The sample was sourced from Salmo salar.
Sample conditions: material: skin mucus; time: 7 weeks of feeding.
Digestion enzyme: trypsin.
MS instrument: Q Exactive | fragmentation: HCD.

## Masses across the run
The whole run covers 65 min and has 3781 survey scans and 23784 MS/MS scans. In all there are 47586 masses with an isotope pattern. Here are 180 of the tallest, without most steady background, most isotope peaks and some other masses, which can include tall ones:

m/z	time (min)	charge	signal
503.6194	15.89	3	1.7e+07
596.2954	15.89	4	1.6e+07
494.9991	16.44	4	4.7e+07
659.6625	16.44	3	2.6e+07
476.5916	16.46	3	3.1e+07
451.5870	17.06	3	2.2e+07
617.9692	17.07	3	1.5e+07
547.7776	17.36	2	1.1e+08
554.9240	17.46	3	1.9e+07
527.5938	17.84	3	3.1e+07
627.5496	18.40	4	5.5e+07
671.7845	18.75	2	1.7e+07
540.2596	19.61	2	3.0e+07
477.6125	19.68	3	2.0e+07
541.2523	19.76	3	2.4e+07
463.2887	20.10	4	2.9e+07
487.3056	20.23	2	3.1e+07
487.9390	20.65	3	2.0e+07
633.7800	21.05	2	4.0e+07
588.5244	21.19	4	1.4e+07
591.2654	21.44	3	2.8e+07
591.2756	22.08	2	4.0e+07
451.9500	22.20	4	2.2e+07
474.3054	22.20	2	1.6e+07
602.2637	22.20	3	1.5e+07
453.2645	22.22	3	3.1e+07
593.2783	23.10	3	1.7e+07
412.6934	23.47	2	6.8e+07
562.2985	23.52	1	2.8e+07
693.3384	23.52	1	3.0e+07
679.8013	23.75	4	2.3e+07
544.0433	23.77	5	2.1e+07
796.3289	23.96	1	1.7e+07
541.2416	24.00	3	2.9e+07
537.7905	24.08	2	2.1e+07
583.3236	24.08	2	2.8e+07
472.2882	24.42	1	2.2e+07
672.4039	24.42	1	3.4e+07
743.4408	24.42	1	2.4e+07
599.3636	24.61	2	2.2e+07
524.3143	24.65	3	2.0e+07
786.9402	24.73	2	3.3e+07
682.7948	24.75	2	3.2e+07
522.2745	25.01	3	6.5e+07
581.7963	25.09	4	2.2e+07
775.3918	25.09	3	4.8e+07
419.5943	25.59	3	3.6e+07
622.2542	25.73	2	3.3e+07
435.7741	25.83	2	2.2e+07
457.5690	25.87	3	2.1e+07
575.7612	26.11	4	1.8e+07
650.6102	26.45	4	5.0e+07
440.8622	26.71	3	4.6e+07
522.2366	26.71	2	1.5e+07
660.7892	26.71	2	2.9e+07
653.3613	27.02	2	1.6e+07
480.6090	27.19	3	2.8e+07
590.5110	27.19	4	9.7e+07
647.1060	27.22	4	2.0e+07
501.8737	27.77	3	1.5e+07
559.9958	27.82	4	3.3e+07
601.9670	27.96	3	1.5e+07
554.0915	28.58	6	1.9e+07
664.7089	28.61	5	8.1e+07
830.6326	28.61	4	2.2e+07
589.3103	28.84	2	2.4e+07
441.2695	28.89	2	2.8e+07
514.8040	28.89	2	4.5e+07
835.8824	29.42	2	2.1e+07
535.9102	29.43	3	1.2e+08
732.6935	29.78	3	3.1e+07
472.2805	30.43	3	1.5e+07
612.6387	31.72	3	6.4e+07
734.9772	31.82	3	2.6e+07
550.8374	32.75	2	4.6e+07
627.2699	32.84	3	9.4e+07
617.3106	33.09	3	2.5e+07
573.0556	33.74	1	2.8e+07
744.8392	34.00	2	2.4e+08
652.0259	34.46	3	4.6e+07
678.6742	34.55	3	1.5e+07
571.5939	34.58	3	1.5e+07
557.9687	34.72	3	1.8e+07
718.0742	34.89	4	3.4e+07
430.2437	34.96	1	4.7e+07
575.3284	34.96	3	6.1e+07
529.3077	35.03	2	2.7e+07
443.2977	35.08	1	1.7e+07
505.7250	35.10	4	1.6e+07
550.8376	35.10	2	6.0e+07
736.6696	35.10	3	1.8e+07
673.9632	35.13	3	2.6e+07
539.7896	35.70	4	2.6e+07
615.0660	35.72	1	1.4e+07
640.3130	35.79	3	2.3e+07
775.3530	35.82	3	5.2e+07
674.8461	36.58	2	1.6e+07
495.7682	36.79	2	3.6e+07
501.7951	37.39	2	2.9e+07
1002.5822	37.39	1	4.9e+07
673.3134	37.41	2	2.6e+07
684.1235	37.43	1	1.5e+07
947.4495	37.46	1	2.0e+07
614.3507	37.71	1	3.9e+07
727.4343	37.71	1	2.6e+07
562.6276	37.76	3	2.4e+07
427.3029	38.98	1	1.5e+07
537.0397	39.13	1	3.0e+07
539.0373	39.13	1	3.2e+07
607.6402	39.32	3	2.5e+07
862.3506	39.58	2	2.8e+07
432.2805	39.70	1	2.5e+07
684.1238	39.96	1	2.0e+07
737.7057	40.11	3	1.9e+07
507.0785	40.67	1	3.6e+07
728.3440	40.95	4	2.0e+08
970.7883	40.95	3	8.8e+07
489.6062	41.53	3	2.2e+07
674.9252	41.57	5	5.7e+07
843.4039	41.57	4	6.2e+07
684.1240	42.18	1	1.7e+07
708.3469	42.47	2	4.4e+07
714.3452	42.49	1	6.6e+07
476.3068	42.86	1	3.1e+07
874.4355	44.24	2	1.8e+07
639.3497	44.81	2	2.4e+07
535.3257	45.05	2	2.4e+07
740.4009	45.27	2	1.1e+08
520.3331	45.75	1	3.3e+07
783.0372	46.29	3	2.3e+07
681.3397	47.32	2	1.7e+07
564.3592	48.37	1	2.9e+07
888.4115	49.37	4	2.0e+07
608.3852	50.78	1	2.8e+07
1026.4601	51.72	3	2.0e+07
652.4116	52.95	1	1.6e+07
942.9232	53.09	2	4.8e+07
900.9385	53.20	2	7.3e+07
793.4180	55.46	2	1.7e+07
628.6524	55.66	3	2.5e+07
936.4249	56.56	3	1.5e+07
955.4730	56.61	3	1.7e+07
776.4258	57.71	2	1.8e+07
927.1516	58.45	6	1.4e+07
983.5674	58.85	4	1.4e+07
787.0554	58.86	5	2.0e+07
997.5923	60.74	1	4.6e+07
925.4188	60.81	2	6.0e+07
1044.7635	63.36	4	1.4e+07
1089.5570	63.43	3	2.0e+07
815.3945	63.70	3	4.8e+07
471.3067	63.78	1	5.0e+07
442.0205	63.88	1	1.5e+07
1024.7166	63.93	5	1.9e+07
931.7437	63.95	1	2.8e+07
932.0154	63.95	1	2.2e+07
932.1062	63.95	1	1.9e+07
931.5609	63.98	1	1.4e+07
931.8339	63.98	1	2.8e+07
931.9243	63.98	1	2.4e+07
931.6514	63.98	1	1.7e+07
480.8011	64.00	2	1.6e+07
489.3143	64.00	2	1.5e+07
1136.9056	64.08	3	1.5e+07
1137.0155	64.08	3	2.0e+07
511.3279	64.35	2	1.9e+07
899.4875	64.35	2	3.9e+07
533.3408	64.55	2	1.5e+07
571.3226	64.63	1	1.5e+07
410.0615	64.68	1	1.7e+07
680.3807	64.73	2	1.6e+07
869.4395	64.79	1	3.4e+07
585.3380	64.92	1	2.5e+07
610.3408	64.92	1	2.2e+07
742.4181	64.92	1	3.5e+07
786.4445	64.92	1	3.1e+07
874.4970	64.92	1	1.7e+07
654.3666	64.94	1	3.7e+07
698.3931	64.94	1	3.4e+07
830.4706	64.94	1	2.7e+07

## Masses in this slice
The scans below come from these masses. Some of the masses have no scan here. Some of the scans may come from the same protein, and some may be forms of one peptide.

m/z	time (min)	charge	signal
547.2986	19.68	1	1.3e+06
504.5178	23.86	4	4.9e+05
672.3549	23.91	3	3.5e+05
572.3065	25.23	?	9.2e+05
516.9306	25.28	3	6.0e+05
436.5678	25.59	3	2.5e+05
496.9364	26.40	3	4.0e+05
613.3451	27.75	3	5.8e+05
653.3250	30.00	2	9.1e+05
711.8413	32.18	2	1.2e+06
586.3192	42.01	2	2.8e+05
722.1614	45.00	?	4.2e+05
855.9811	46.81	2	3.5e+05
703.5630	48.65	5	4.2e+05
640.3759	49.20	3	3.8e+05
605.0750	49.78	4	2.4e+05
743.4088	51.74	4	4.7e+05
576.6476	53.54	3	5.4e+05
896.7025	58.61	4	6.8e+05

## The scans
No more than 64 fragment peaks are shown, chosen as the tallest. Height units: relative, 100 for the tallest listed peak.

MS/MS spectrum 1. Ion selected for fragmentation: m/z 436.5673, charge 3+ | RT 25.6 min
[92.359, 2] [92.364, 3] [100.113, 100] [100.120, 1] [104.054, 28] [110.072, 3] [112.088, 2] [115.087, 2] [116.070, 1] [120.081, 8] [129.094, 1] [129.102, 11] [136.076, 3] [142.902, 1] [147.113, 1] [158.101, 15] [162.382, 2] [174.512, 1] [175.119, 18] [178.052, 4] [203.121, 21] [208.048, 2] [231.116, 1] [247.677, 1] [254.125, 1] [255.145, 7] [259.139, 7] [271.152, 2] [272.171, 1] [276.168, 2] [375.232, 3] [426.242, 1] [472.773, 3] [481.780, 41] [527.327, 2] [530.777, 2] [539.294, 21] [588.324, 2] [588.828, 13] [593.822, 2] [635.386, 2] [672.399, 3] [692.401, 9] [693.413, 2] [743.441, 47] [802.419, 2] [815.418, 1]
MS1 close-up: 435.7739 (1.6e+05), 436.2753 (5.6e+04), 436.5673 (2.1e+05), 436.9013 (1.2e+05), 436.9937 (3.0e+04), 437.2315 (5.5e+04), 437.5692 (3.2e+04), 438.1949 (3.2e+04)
Putative peptide: MVDNRGFLVTR - 99%
Peak labels: 104.05 Imm-M | 112.09 Imm-R-NH3 | 120.08 Imm-F | 175.12 y_1 | 203.12 a_2 | 231.12 b_2 | 259.14 y_2-NH3 | 271.15 NR internal | 276.17 y_2 | 375.23 y_3 | 472.77 y_8-H2O(2+) | 481.78 y_8(2+) | 530.78 y_9-NH3(2+) | 539.29 y_9(2+) | 588.83 y_10(2+) | 635.39 y_5 | 692.40 y_6

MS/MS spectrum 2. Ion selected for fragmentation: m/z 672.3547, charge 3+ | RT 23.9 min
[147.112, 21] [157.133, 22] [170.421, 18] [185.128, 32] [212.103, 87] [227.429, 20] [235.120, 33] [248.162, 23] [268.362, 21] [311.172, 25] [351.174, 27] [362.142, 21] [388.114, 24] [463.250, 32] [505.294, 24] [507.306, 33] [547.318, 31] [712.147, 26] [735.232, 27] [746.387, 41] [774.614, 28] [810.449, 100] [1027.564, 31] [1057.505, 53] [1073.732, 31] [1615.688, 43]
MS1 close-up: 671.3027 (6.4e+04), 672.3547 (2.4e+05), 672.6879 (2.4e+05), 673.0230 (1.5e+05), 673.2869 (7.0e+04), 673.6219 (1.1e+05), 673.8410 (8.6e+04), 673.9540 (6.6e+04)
Putative peptide: ALVNHPNVISC(cam)PHLGASTK - 90%
Peak labels: 147.11 y_1 | 157.13 a_2 | 185.13 b_2 | 212.10 PN internal | 235.12 HP internal | 248.16 y_2 | 311.17 PNV internal | 351.17 VNH internal | 463.25 y_5 | 746.39 b_7 | 810.45 y_8 | 1027.56 b_10-H2O | 1057.51 y_10

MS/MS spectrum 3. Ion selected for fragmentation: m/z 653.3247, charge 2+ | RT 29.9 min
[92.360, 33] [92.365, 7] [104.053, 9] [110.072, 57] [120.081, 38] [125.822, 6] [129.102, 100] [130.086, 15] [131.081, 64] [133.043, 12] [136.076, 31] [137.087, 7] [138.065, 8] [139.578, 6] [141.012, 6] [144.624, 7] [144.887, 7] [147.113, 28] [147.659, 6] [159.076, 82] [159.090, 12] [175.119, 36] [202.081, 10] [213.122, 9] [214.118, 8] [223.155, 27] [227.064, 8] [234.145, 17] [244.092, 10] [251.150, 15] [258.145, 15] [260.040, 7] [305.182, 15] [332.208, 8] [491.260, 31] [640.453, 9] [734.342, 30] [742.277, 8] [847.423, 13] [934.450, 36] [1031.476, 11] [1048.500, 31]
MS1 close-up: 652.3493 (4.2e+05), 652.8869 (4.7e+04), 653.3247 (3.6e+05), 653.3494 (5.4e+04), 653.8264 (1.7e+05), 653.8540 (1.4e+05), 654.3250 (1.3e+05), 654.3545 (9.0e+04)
Putative peptide: SAVNSINEWASK - 99%
Peak labels: 129.10 y_1-H2O | 130.09 y_1-NH3 | 131.08 a_2 | 147.11 y_1 | 159.08 b_2 | 159.09 Imm-W | 202.08 NS internal | 214.12 VN internal | 234.15 y_2 | 244.09 NE internal | 258.15 b_3 | 305.18 y_3 | 491.26 y_4 | 734.34 y_6 | 847.42 y_7 | 934.45 y_8 | 1031.48 y_9-NH3 | 1048.50 y_9

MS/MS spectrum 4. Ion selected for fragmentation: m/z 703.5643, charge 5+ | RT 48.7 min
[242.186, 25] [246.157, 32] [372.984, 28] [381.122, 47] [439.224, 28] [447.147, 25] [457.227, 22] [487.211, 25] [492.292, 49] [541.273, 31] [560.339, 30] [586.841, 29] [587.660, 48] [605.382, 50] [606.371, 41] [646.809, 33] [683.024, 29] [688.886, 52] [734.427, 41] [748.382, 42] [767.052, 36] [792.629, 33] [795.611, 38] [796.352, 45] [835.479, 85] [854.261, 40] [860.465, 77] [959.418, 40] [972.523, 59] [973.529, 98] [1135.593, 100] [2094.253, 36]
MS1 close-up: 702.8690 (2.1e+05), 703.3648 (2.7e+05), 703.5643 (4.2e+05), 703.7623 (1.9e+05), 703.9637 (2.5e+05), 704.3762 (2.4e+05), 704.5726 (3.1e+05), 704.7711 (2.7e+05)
Putative peptide: AC(cam)VVHGGDLKDLSAEQLDDILKYHTEIVFAR at M+1 - 90%
Peak labels: 242.19 LK internal | 246.16 y_2 | 492.29 y_4 | 605.38 y_5 | 688.89 y_11(2+) | 734.43 y_6 | 796.35 b_8 | 835.48 y_7 | 860.47 y_14(2+) | 972.52 y_8 | 973.53 y_8 13C | 1135.59 y_9

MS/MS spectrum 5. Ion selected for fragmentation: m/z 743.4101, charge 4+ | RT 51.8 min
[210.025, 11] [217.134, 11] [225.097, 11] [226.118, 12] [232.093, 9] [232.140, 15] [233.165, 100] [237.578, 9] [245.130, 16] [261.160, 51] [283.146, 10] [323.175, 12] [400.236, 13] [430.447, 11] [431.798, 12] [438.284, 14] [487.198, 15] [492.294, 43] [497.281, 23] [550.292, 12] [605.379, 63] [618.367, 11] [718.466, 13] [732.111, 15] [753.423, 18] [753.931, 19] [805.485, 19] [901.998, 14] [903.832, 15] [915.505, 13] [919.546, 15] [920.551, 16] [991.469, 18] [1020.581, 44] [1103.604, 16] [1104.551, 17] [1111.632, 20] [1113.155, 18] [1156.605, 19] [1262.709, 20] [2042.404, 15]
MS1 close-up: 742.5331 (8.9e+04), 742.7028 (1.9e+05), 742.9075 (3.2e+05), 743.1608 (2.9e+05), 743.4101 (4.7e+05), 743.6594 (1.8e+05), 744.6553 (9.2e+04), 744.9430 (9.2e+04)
Putative peptide: LFYADHPFIFLVKDNKTNSILFIGR at M+2 - 99%
Peak labels: 217.13 PF-CO internal | 232.14 y_2 | 233.17 a_2 | 245.13 PF internal | 261.16 b_2 | 492.29 y_4 | 605.38 y_5 | 618.37 PFIFL internal | 718.47 y_6 | 753.42 y_13(2+) | 753.93 y_13(2+) 13C | 805.49 y_7 | 919.55 y_8 | 920.55 y_8 13C | 991.47 b_8 | 1020.58 y_9 | 1104.55 b_9 | 1111.63 y_19(2+) | 1262.71 y_11

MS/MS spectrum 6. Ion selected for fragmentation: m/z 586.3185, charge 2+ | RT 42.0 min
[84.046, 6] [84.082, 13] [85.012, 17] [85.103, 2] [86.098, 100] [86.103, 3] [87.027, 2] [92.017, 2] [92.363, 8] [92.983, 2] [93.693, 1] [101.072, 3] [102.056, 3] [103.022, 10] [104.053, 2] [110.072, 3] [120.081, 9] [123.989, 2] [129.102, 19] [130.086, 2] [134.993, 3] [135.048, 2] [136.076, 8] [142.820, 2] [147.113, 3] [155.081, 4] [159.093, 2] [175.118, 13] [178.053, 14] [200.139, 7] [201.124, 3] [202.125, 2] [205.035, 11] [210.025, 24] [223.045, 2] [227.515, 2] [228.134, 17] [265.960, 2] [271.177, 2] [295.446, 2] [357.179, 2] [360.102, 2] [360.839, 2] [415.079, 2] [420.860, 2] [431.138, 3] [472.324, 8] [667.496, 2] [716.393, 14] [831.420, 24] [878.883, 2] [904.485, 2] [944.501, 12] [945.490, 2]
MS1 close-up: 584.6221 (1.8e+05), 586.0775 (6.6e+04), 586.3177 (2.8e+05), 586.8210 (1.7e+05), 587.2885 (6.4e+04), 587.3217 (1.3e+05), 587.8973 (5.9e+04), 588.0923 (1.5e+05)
Putative peptide: GGIIDEDALLR - 99%
Peak labels: 84.05 Imm-E-H2O | 86.10 Imm-L/I | 102.06 Imm-E | 175.12 y_1 | 200.14 a_3 | 228.13 b_3 | 271.18 y_2-NH3 | 360.10 DED internal | 431.14 DEDA internal | 472.32 y_4 | 716.39 y_6 | 831.42 y_7 | 944.50 y_8

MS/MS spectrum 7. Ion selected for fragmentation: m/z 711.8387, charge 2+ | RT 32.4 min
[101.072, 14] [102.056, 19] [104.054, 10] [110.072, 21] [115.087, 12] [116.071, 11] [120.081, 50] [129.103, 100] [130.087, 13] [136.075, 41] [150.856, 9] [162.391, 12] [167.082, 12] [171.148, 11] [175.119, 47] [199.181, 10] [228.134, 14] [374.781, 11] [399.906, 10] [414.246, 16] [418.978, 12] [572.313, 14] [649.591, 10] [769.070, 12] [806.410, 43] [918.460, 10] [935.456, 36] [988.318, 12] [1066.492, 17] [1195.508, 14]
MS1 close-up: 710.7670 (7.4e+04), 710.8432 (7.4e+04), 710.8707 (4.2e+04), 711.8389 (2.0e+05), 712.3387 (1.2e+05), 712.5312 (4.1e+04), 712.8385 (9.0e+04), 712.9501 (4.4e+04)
Putative peptide: AGVEMESFSAPAAR - 99%
Peak labels: 101.07 a_2 | 102.06 Imm-E | 104.05 Imm-M | 120.08 Imm-F | 175.12 y_1 | 228.13 b_3 | 414.25 y_4 | 572.31 y_6 | 806.41 y_8 | 935.46 y_9 | 1066.49 y_10

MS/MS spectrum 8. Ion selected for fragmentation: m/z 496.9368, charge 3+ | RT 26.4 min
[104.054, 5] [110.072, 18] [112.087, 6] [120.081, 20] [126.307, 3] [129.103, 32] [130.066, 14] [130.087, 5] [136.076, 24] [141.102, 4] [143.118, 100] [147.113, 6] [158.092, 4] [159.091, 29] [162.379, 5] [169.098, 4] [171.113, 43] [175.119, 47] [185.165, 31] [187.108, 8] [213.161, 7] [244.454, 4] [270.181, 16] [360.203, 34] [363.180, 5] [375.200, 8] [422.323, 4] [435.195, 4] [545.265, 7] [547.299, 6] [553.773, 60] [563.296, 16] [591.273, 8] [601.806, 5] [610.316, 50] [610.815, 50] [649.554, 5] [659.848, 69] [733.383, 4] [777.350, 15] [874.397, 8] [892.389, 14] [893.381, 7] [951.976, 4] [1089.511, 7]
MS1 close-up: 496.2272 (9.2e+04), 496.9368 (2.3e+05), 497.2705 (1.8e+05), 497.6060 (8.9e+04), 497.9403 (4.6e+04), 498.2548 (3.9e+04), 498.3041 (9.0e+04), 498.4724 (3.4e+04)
Putative peptide: GIVINTGDRTVMGR - 99%
Peak labels: 104.05 Imm-M | 112.09 Imm-R-NH3 | 143.12 a_2 | 158.09 y_1-NH3 | 171.11 b_2 | 175.12 y_1 | 185.17 IV-CO internal | 213.16 IV internal | 270.18 b_3 | 360.20 y_6(2+) | 363.18 y_3 | 553.77 y_10(2+) | 563.30 y_5 | 601.81 y_11-NH3(2+) | 610.32 y_11(2+) | 610.82 y_11(2+) 13C | 659.85 y_12(2+) | 1089.51 y_10-NH3

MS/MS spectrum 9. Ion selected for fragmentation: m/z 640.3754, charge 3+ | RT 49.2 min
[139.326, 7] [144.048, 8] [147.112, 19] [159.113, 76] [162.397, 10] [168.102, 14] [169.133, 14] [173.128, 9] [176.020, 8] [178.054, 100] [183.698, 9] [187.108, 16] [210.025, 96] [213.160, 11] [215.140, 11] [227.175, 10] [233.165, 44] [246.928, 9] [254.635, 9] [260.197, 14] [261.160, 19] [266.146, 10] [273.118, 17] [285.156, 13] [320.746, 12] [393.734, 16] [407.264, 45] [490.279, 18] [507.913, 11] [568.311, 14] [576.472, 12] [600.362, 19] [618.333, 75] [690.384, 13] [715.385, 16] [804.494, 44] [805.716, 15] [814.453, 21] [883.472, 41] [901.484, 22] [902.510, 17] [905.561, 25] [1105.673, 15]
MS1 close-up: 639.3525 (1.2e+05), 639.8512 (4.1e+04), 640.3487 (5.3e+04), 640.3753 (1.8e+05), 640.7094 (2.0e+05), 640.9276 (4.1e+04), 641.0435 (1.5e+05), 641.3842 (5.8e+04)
Putative peptide: SVFRQPVSLTGNLLFLK - 99%
Peak labels: 147.11 y_1 | 159.11 a_2 | 187.11 b_2 | 215.14 LT internal | 227.18 LL internal | 233.17 LF-CO internal | 260.20 y_2 | 261.16 LF internal | 273.12 TGN internal | 285.16 GNL internal | 407.26 y_3 | 490.28 b_4 | 618.33 b_5 | 715.39 b_6 | 804.49 y_7 | 814.45 b_7 | 883.47 b_8-H2O | 901.48 b_8 | 1105.67 y_10

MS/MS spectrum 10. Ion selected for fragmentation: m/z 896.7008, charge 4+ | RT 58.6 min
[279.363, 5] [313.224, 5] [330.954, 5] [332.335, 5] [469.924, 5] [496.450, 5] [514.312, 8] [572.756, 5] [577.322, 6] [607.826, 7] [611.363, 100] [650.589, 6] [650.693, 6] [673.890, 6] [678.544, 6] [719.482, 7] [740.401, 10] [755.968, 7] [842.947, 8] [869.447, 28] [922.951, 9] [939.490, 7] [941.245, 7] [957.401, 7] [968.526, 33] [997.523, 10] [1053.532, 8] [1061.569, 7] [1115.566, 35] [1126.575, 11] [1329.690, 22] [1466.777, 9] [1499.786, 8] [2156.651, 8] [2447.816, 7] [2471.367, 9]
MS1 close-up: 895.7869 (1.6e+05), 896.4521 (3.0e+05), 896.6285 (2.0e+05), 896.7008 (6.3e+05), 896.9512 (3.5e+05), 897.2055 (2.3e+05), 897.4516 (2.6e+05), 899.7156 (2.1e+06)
Putative peptide: GGIIDEDALLRALESGQC(cam)GGAGLDVFVEEPPKNR at M+1 - 85%
Peak labels: 514.31 y_4 | 577.32 b_11(2+) | 607.83 y_10(2+) | 611.36 y_5 | 740.40 y_6 | 842.95 y_16(2+) | 869.45 y_7 | 922.95 y_17(2+) | 968.53 y_8 | 997.52 b_10 | 1115.57 y_9 | 1329.69 y_11 | 1466.78 b_14 | 1499.79 y_13

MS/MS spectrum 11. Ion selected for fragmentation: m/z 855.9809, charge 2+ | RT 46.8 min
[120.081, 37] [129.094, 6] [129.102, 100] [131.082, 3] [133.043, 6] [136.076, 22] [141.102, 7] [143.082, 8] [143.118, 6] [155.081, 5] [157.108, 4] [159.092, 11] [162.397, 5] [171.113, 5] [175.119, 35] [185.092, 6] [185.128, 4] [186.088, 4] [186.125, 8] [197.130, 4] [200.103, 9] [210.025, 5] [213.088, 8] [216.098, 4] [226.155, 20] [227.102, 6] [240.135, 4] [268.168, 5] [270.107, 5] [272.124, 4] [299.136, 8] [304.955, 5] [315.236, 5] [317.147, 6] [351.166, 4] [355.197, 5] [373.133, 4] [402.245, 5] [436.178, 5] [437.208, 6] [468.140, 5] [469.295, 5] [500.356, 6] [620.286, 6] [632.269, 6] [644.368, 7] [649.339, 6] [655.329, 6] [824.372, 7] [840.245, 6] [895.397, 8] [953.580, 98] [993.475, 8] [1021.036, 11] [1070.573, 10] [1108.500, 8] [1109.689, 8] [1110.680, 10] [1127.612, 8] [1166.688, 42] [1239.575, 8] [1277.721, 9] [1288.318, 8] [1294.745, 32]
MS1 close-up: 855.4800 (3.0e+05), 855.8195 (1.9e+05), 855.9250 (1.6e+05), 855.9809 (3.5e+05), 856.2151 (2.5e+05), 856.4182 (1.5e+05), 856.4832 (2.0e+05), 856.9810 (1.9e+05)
Putative peptide: ATGSVQGGVPVLLELNR at M+1 - 99%
Peak labels: 155.08 b_2-H2O | 157.11 y_1-H2O | 175.12 y_1 | 299.14 b_4-H2O | 317.15 b_4 | 402.25 y_3 | 644.37 y_5 | 953.58 y_8 | 1166.69 y_11 | 1277.72 y_12-NH3 | 1294.75 y_12

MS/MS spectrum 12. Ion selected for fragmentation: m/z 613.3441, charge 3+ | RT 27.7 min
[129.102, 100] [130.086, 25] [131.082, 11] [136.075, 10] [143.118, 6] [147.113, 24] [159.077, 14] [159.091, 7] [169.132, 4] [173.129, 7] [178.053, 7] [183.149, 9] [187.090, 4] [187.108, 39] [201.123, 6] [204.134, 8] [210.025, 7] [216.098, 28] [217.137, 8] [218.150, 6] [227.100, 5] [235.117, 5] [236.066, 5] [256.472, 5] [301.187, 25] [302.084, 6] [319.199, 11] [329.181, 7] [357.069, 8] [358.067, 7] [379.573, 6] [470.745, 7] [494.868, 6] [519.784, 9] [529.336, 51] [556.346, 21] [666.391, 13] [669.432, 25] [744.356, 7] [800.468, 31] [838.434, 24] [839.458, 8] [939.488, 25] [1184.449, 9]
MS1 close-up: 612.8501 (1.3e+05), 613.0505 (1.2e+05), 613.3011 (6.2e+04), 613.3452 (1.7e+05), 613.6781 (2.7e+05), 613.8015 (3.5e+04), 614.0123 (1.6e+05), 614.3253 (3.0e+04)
Putative peptide: SAGIKVIMVTGDHPITAK - 99%
Peak labels: 129.10 y_1-H2O | 130.09 y_1-NH3 | 131.08 a_2 | 147.11 y_1 | 159.08 b_2 | 201.12 y_2-NH3 | 216.10 b_3 | 218.15 y_2 | 235.12 HP internal | 301.19 y_3-H2O | 319.20 y_3 | 329.18 b_4 | 519.78 y_10(2+) | 529.34 y_5 | 556.35 b_6 | 666.39 y_6 | 669.43 b_7 | 800.47 b_8 | 838.43 y_8 | 939.49 y_9

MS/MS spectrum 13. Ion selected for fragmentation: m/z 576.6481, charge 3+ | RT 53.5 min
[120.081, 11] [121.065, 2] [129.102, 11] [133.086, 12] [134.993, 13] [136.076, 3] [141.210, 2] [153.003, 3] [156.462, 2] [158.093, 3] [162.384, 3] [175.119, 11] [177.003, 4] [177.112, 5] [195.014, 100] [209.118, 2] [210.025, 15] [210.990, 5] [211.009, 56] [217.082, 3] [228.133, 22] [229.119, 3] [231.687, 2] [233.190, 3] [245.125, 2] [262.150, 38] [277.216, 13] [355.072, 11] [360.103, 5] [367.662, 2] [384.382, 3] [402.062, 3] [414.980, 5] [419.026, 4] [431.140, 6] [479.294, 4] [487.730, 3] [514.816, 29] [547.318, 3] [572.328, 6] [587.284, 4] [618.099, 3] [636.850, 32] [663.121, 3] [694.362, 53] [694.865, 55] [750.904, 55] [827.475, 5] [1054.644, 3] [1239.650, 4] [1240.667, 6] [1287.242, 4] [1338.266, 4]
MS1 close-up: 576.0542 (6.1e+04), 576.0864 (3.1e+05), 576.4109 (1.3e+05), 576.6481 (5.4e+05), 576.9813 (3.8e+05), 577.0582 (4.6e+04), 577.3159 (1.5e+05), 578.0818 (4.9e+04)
Putative peptide: GGIIDEDALLRALESR - 99%
Peak labels: 158.09 y_1-NH3 | 175.12 y_1 | 228.13 b_3 | 245.13 y_2-NH3 | 262.15 y_2 | 360.10 DED internal | 431.14 DEDA internal | 479.29 y_8(2+) | 514.82 y_9(2+) | 572.33 y_10(2+) | 636.85 y_11(2+) | 694.36 y_12(2+) | 694.87 y_12(2+) 13C | 750.90 y_13(2+) | 827.48 y_7-NH3

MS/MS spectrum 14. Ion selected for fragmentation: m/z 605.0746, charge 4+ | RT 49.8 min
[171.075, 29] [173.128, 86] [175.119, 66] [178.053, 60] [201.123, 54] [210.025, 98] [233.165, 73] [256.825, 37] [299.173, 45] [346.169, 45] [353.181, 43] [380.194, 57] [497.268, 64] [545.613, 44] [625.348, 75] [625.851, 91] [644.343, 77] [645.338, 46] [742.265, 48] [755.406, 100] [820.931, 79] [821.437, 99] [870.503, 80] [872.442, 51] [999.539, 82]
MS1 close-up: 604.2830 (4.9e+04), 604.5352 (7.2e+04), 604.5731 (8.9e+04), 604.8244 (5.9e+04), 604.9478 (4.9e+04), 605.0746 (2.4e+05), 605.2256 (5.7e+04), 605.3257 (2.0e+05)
Putative peptide: QSSLVFIMPYHLEPLDRLEK at M+2 - 90%
Peak labels: 380.19 HLE internal | 497.27 b_5-H2O | 625.35 y_10(2+) | 625.85 y_10(2+) 13C | 644.34 b_6-H2O | 755.41 y_12(2+) | 820.93 y_13(2+) | 821.44 y_13(2+) 13C | 870.50 y_7 | 999.54 y_8

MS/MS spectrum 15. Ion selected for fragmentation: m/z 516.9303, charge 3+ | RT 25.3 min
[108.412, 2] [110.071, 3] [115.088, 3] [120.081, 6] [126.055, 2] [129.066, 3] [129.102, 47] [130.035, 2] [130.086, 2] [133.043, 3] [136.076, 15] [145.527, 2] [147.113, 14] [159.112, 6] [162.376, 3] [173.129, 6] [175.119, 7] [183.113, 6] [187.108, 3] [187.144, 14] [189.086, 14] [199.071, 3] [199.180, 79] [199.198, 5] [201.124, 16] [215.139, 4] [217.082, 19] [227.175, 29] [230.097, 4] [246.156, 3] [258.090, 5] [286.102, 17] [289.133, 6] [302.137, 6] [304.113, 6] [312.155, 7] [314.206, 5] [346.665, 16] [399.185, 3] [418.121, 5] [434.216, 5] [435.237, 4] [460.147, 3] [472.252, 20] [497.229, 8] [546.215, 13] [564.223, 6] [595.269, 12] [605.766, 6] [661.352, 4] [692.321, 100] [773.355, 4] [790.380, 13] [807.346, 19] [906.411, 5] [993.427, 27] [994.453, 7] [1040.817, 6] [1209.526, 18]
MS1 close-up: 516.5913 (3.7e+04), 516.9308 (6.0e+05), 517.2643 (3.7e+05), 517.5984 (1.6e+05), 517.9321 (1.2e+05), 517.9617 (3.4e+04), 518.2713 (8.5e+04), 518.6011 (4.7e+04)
Putative peptide: ILISESVDPC(cam)C(cam)KK - 99%
Peak labels: 129.10 y_1-H2O | 130.09 y_1-NH3 | 133.04 Imm-C(cam) | 147.11 y_1 | 159.11 SV-CO internal | 173.13 IS-CO internal | 183.11 IS-H2O internal | 187.11 SV internal | 189.09 SE-CO internal | 199.07 SE-H2O internal | 199.18 a_2 | 201.12 IS internal | 217.08 SE internal | 227.18 b_2 | 230.10 PC(cam)-CO internal | 258.09 PC(cam) internal | 286.10 SES-H2O internal | 289.13 C(cam)K internal | 302.14 SVD internal | 304.11 SES internal | 312.16 VDP internal | 314.21 LIS internal | 346.67 y_5(2+) | 399.19 SVDP internal | 418.12 PC(cam)C(cam) internal | 435.24 y_3 | 497.23 y_8(2+) | 546.22 PC(cam)C(cam)K internal | 595.27 y_4 | 692.32 y_5 | 807.35 y_6 | 906.41 y_7 | 1209.53 y_10

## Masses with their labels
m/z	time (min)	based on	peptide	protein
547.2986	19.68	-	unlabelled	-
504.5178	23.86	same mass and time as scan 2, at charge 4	ALVNHPNVISC(cam)PHLGASTK	D-3-phosphoglycerate dehydrogenase (A0A1S3NWB8)
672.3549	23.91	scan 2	ALVNHPNVISC(cam)PHLGASTK	D-3-phosphoglycerate dehydrogenase (A0A1S3NWB8)
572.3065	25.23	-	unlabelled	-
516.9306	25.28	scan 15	ILISESVDPC(cam)C(cam)KK	D-3-phosphoglycerate dehydrogenase (A0A1S3NWB8)
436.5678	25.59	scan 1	MVDNRGFLVTR	Serpin H1 (A0A1S3NTG6)
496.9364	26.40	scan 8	GIVINTGDRTVMGR	Sodium/potassium-transporting ATPase subunit alpha (A0ABM3D4S1)
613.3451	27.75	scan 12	SAGIKVIMVTGDHPITAK	Sodium/potassium-transporting ATPase subunit alpha (A0ABM3D4S1)
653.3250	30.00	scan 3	SAVNSINEWASK	Serpin H1 (A0A1S3NTG6)
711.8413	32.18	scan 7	AGVEMESFSAPAAR	D-3-phosphoglycerate dehydrogenase (A0A1S3NWB8)
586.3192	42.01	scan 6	GGIIDEDALLR	D-3-phosphoglycerate dehydrogenase (A0A1S3NWB8)
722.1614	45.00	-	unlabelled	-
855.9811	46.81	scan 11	ATGSVQGGVPVLLELNR at M+1	D-3-phosphoglycerate dehydrogenase (A0A1S3NWB8)
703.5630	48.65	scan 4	AC(cam)VVHGGDLKDLSAEQLDDILKYHTEIVFAR at M+1	Sodium/potassium-transporting ATPase subunit alpha (A0ABM3D4S1)
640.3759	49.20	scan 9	SVFRQPVSLTGNLLFLK	a variant or close relative of D-3-phosphoglycerate dehydrogenase (A0A1S3NWB8)
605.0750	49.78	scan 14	QSSLVFIMPYHLEPLDRLEK at M+2	Serpin H1 (A0A1S3NTG6)
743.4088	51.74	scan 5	LFYADHPFIFLVKDNKTNSILFIGR at M+2	Serpin H1 (A0A1S3NTG6)
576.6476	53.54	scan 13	GGIIDEDALLRALESR	D-3-phosphoglycerate dehydrogenase (A0A1S3NWB8)
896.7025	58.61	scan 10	GGIIDEDALLRALESGQC(cam)GGAGLDVFVEEPPKNR at M+1	a variant or close relative of D-3-phosphoglycerate dehydrogenase (A0A1S3NWB8)

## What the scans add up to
- Scans 1, 3, 5 and 14: 4 peptides of Serpin H1 (LOC106581278, A0A1S3NTG6). These scans cover residues 156-167, 206-216, 252-271 and 369-393 of its 406 residues.
- Scans 2, 6, 7, 9, 10, 11, 13 and 15: 8 peptides of D-3-phosphoglycerate dehydrogenase (LOC106581777, A0A1S3NWB8) or of its close relatives.
- Scans 4, 8 and 12: 3 peptides of Sodium/potassium-transporting ATPase subunit alpha (LOC106574724, A0ABM3D4S1). These scans cover residues 258-271, 610-627 and 664-694 of its 1025 residues.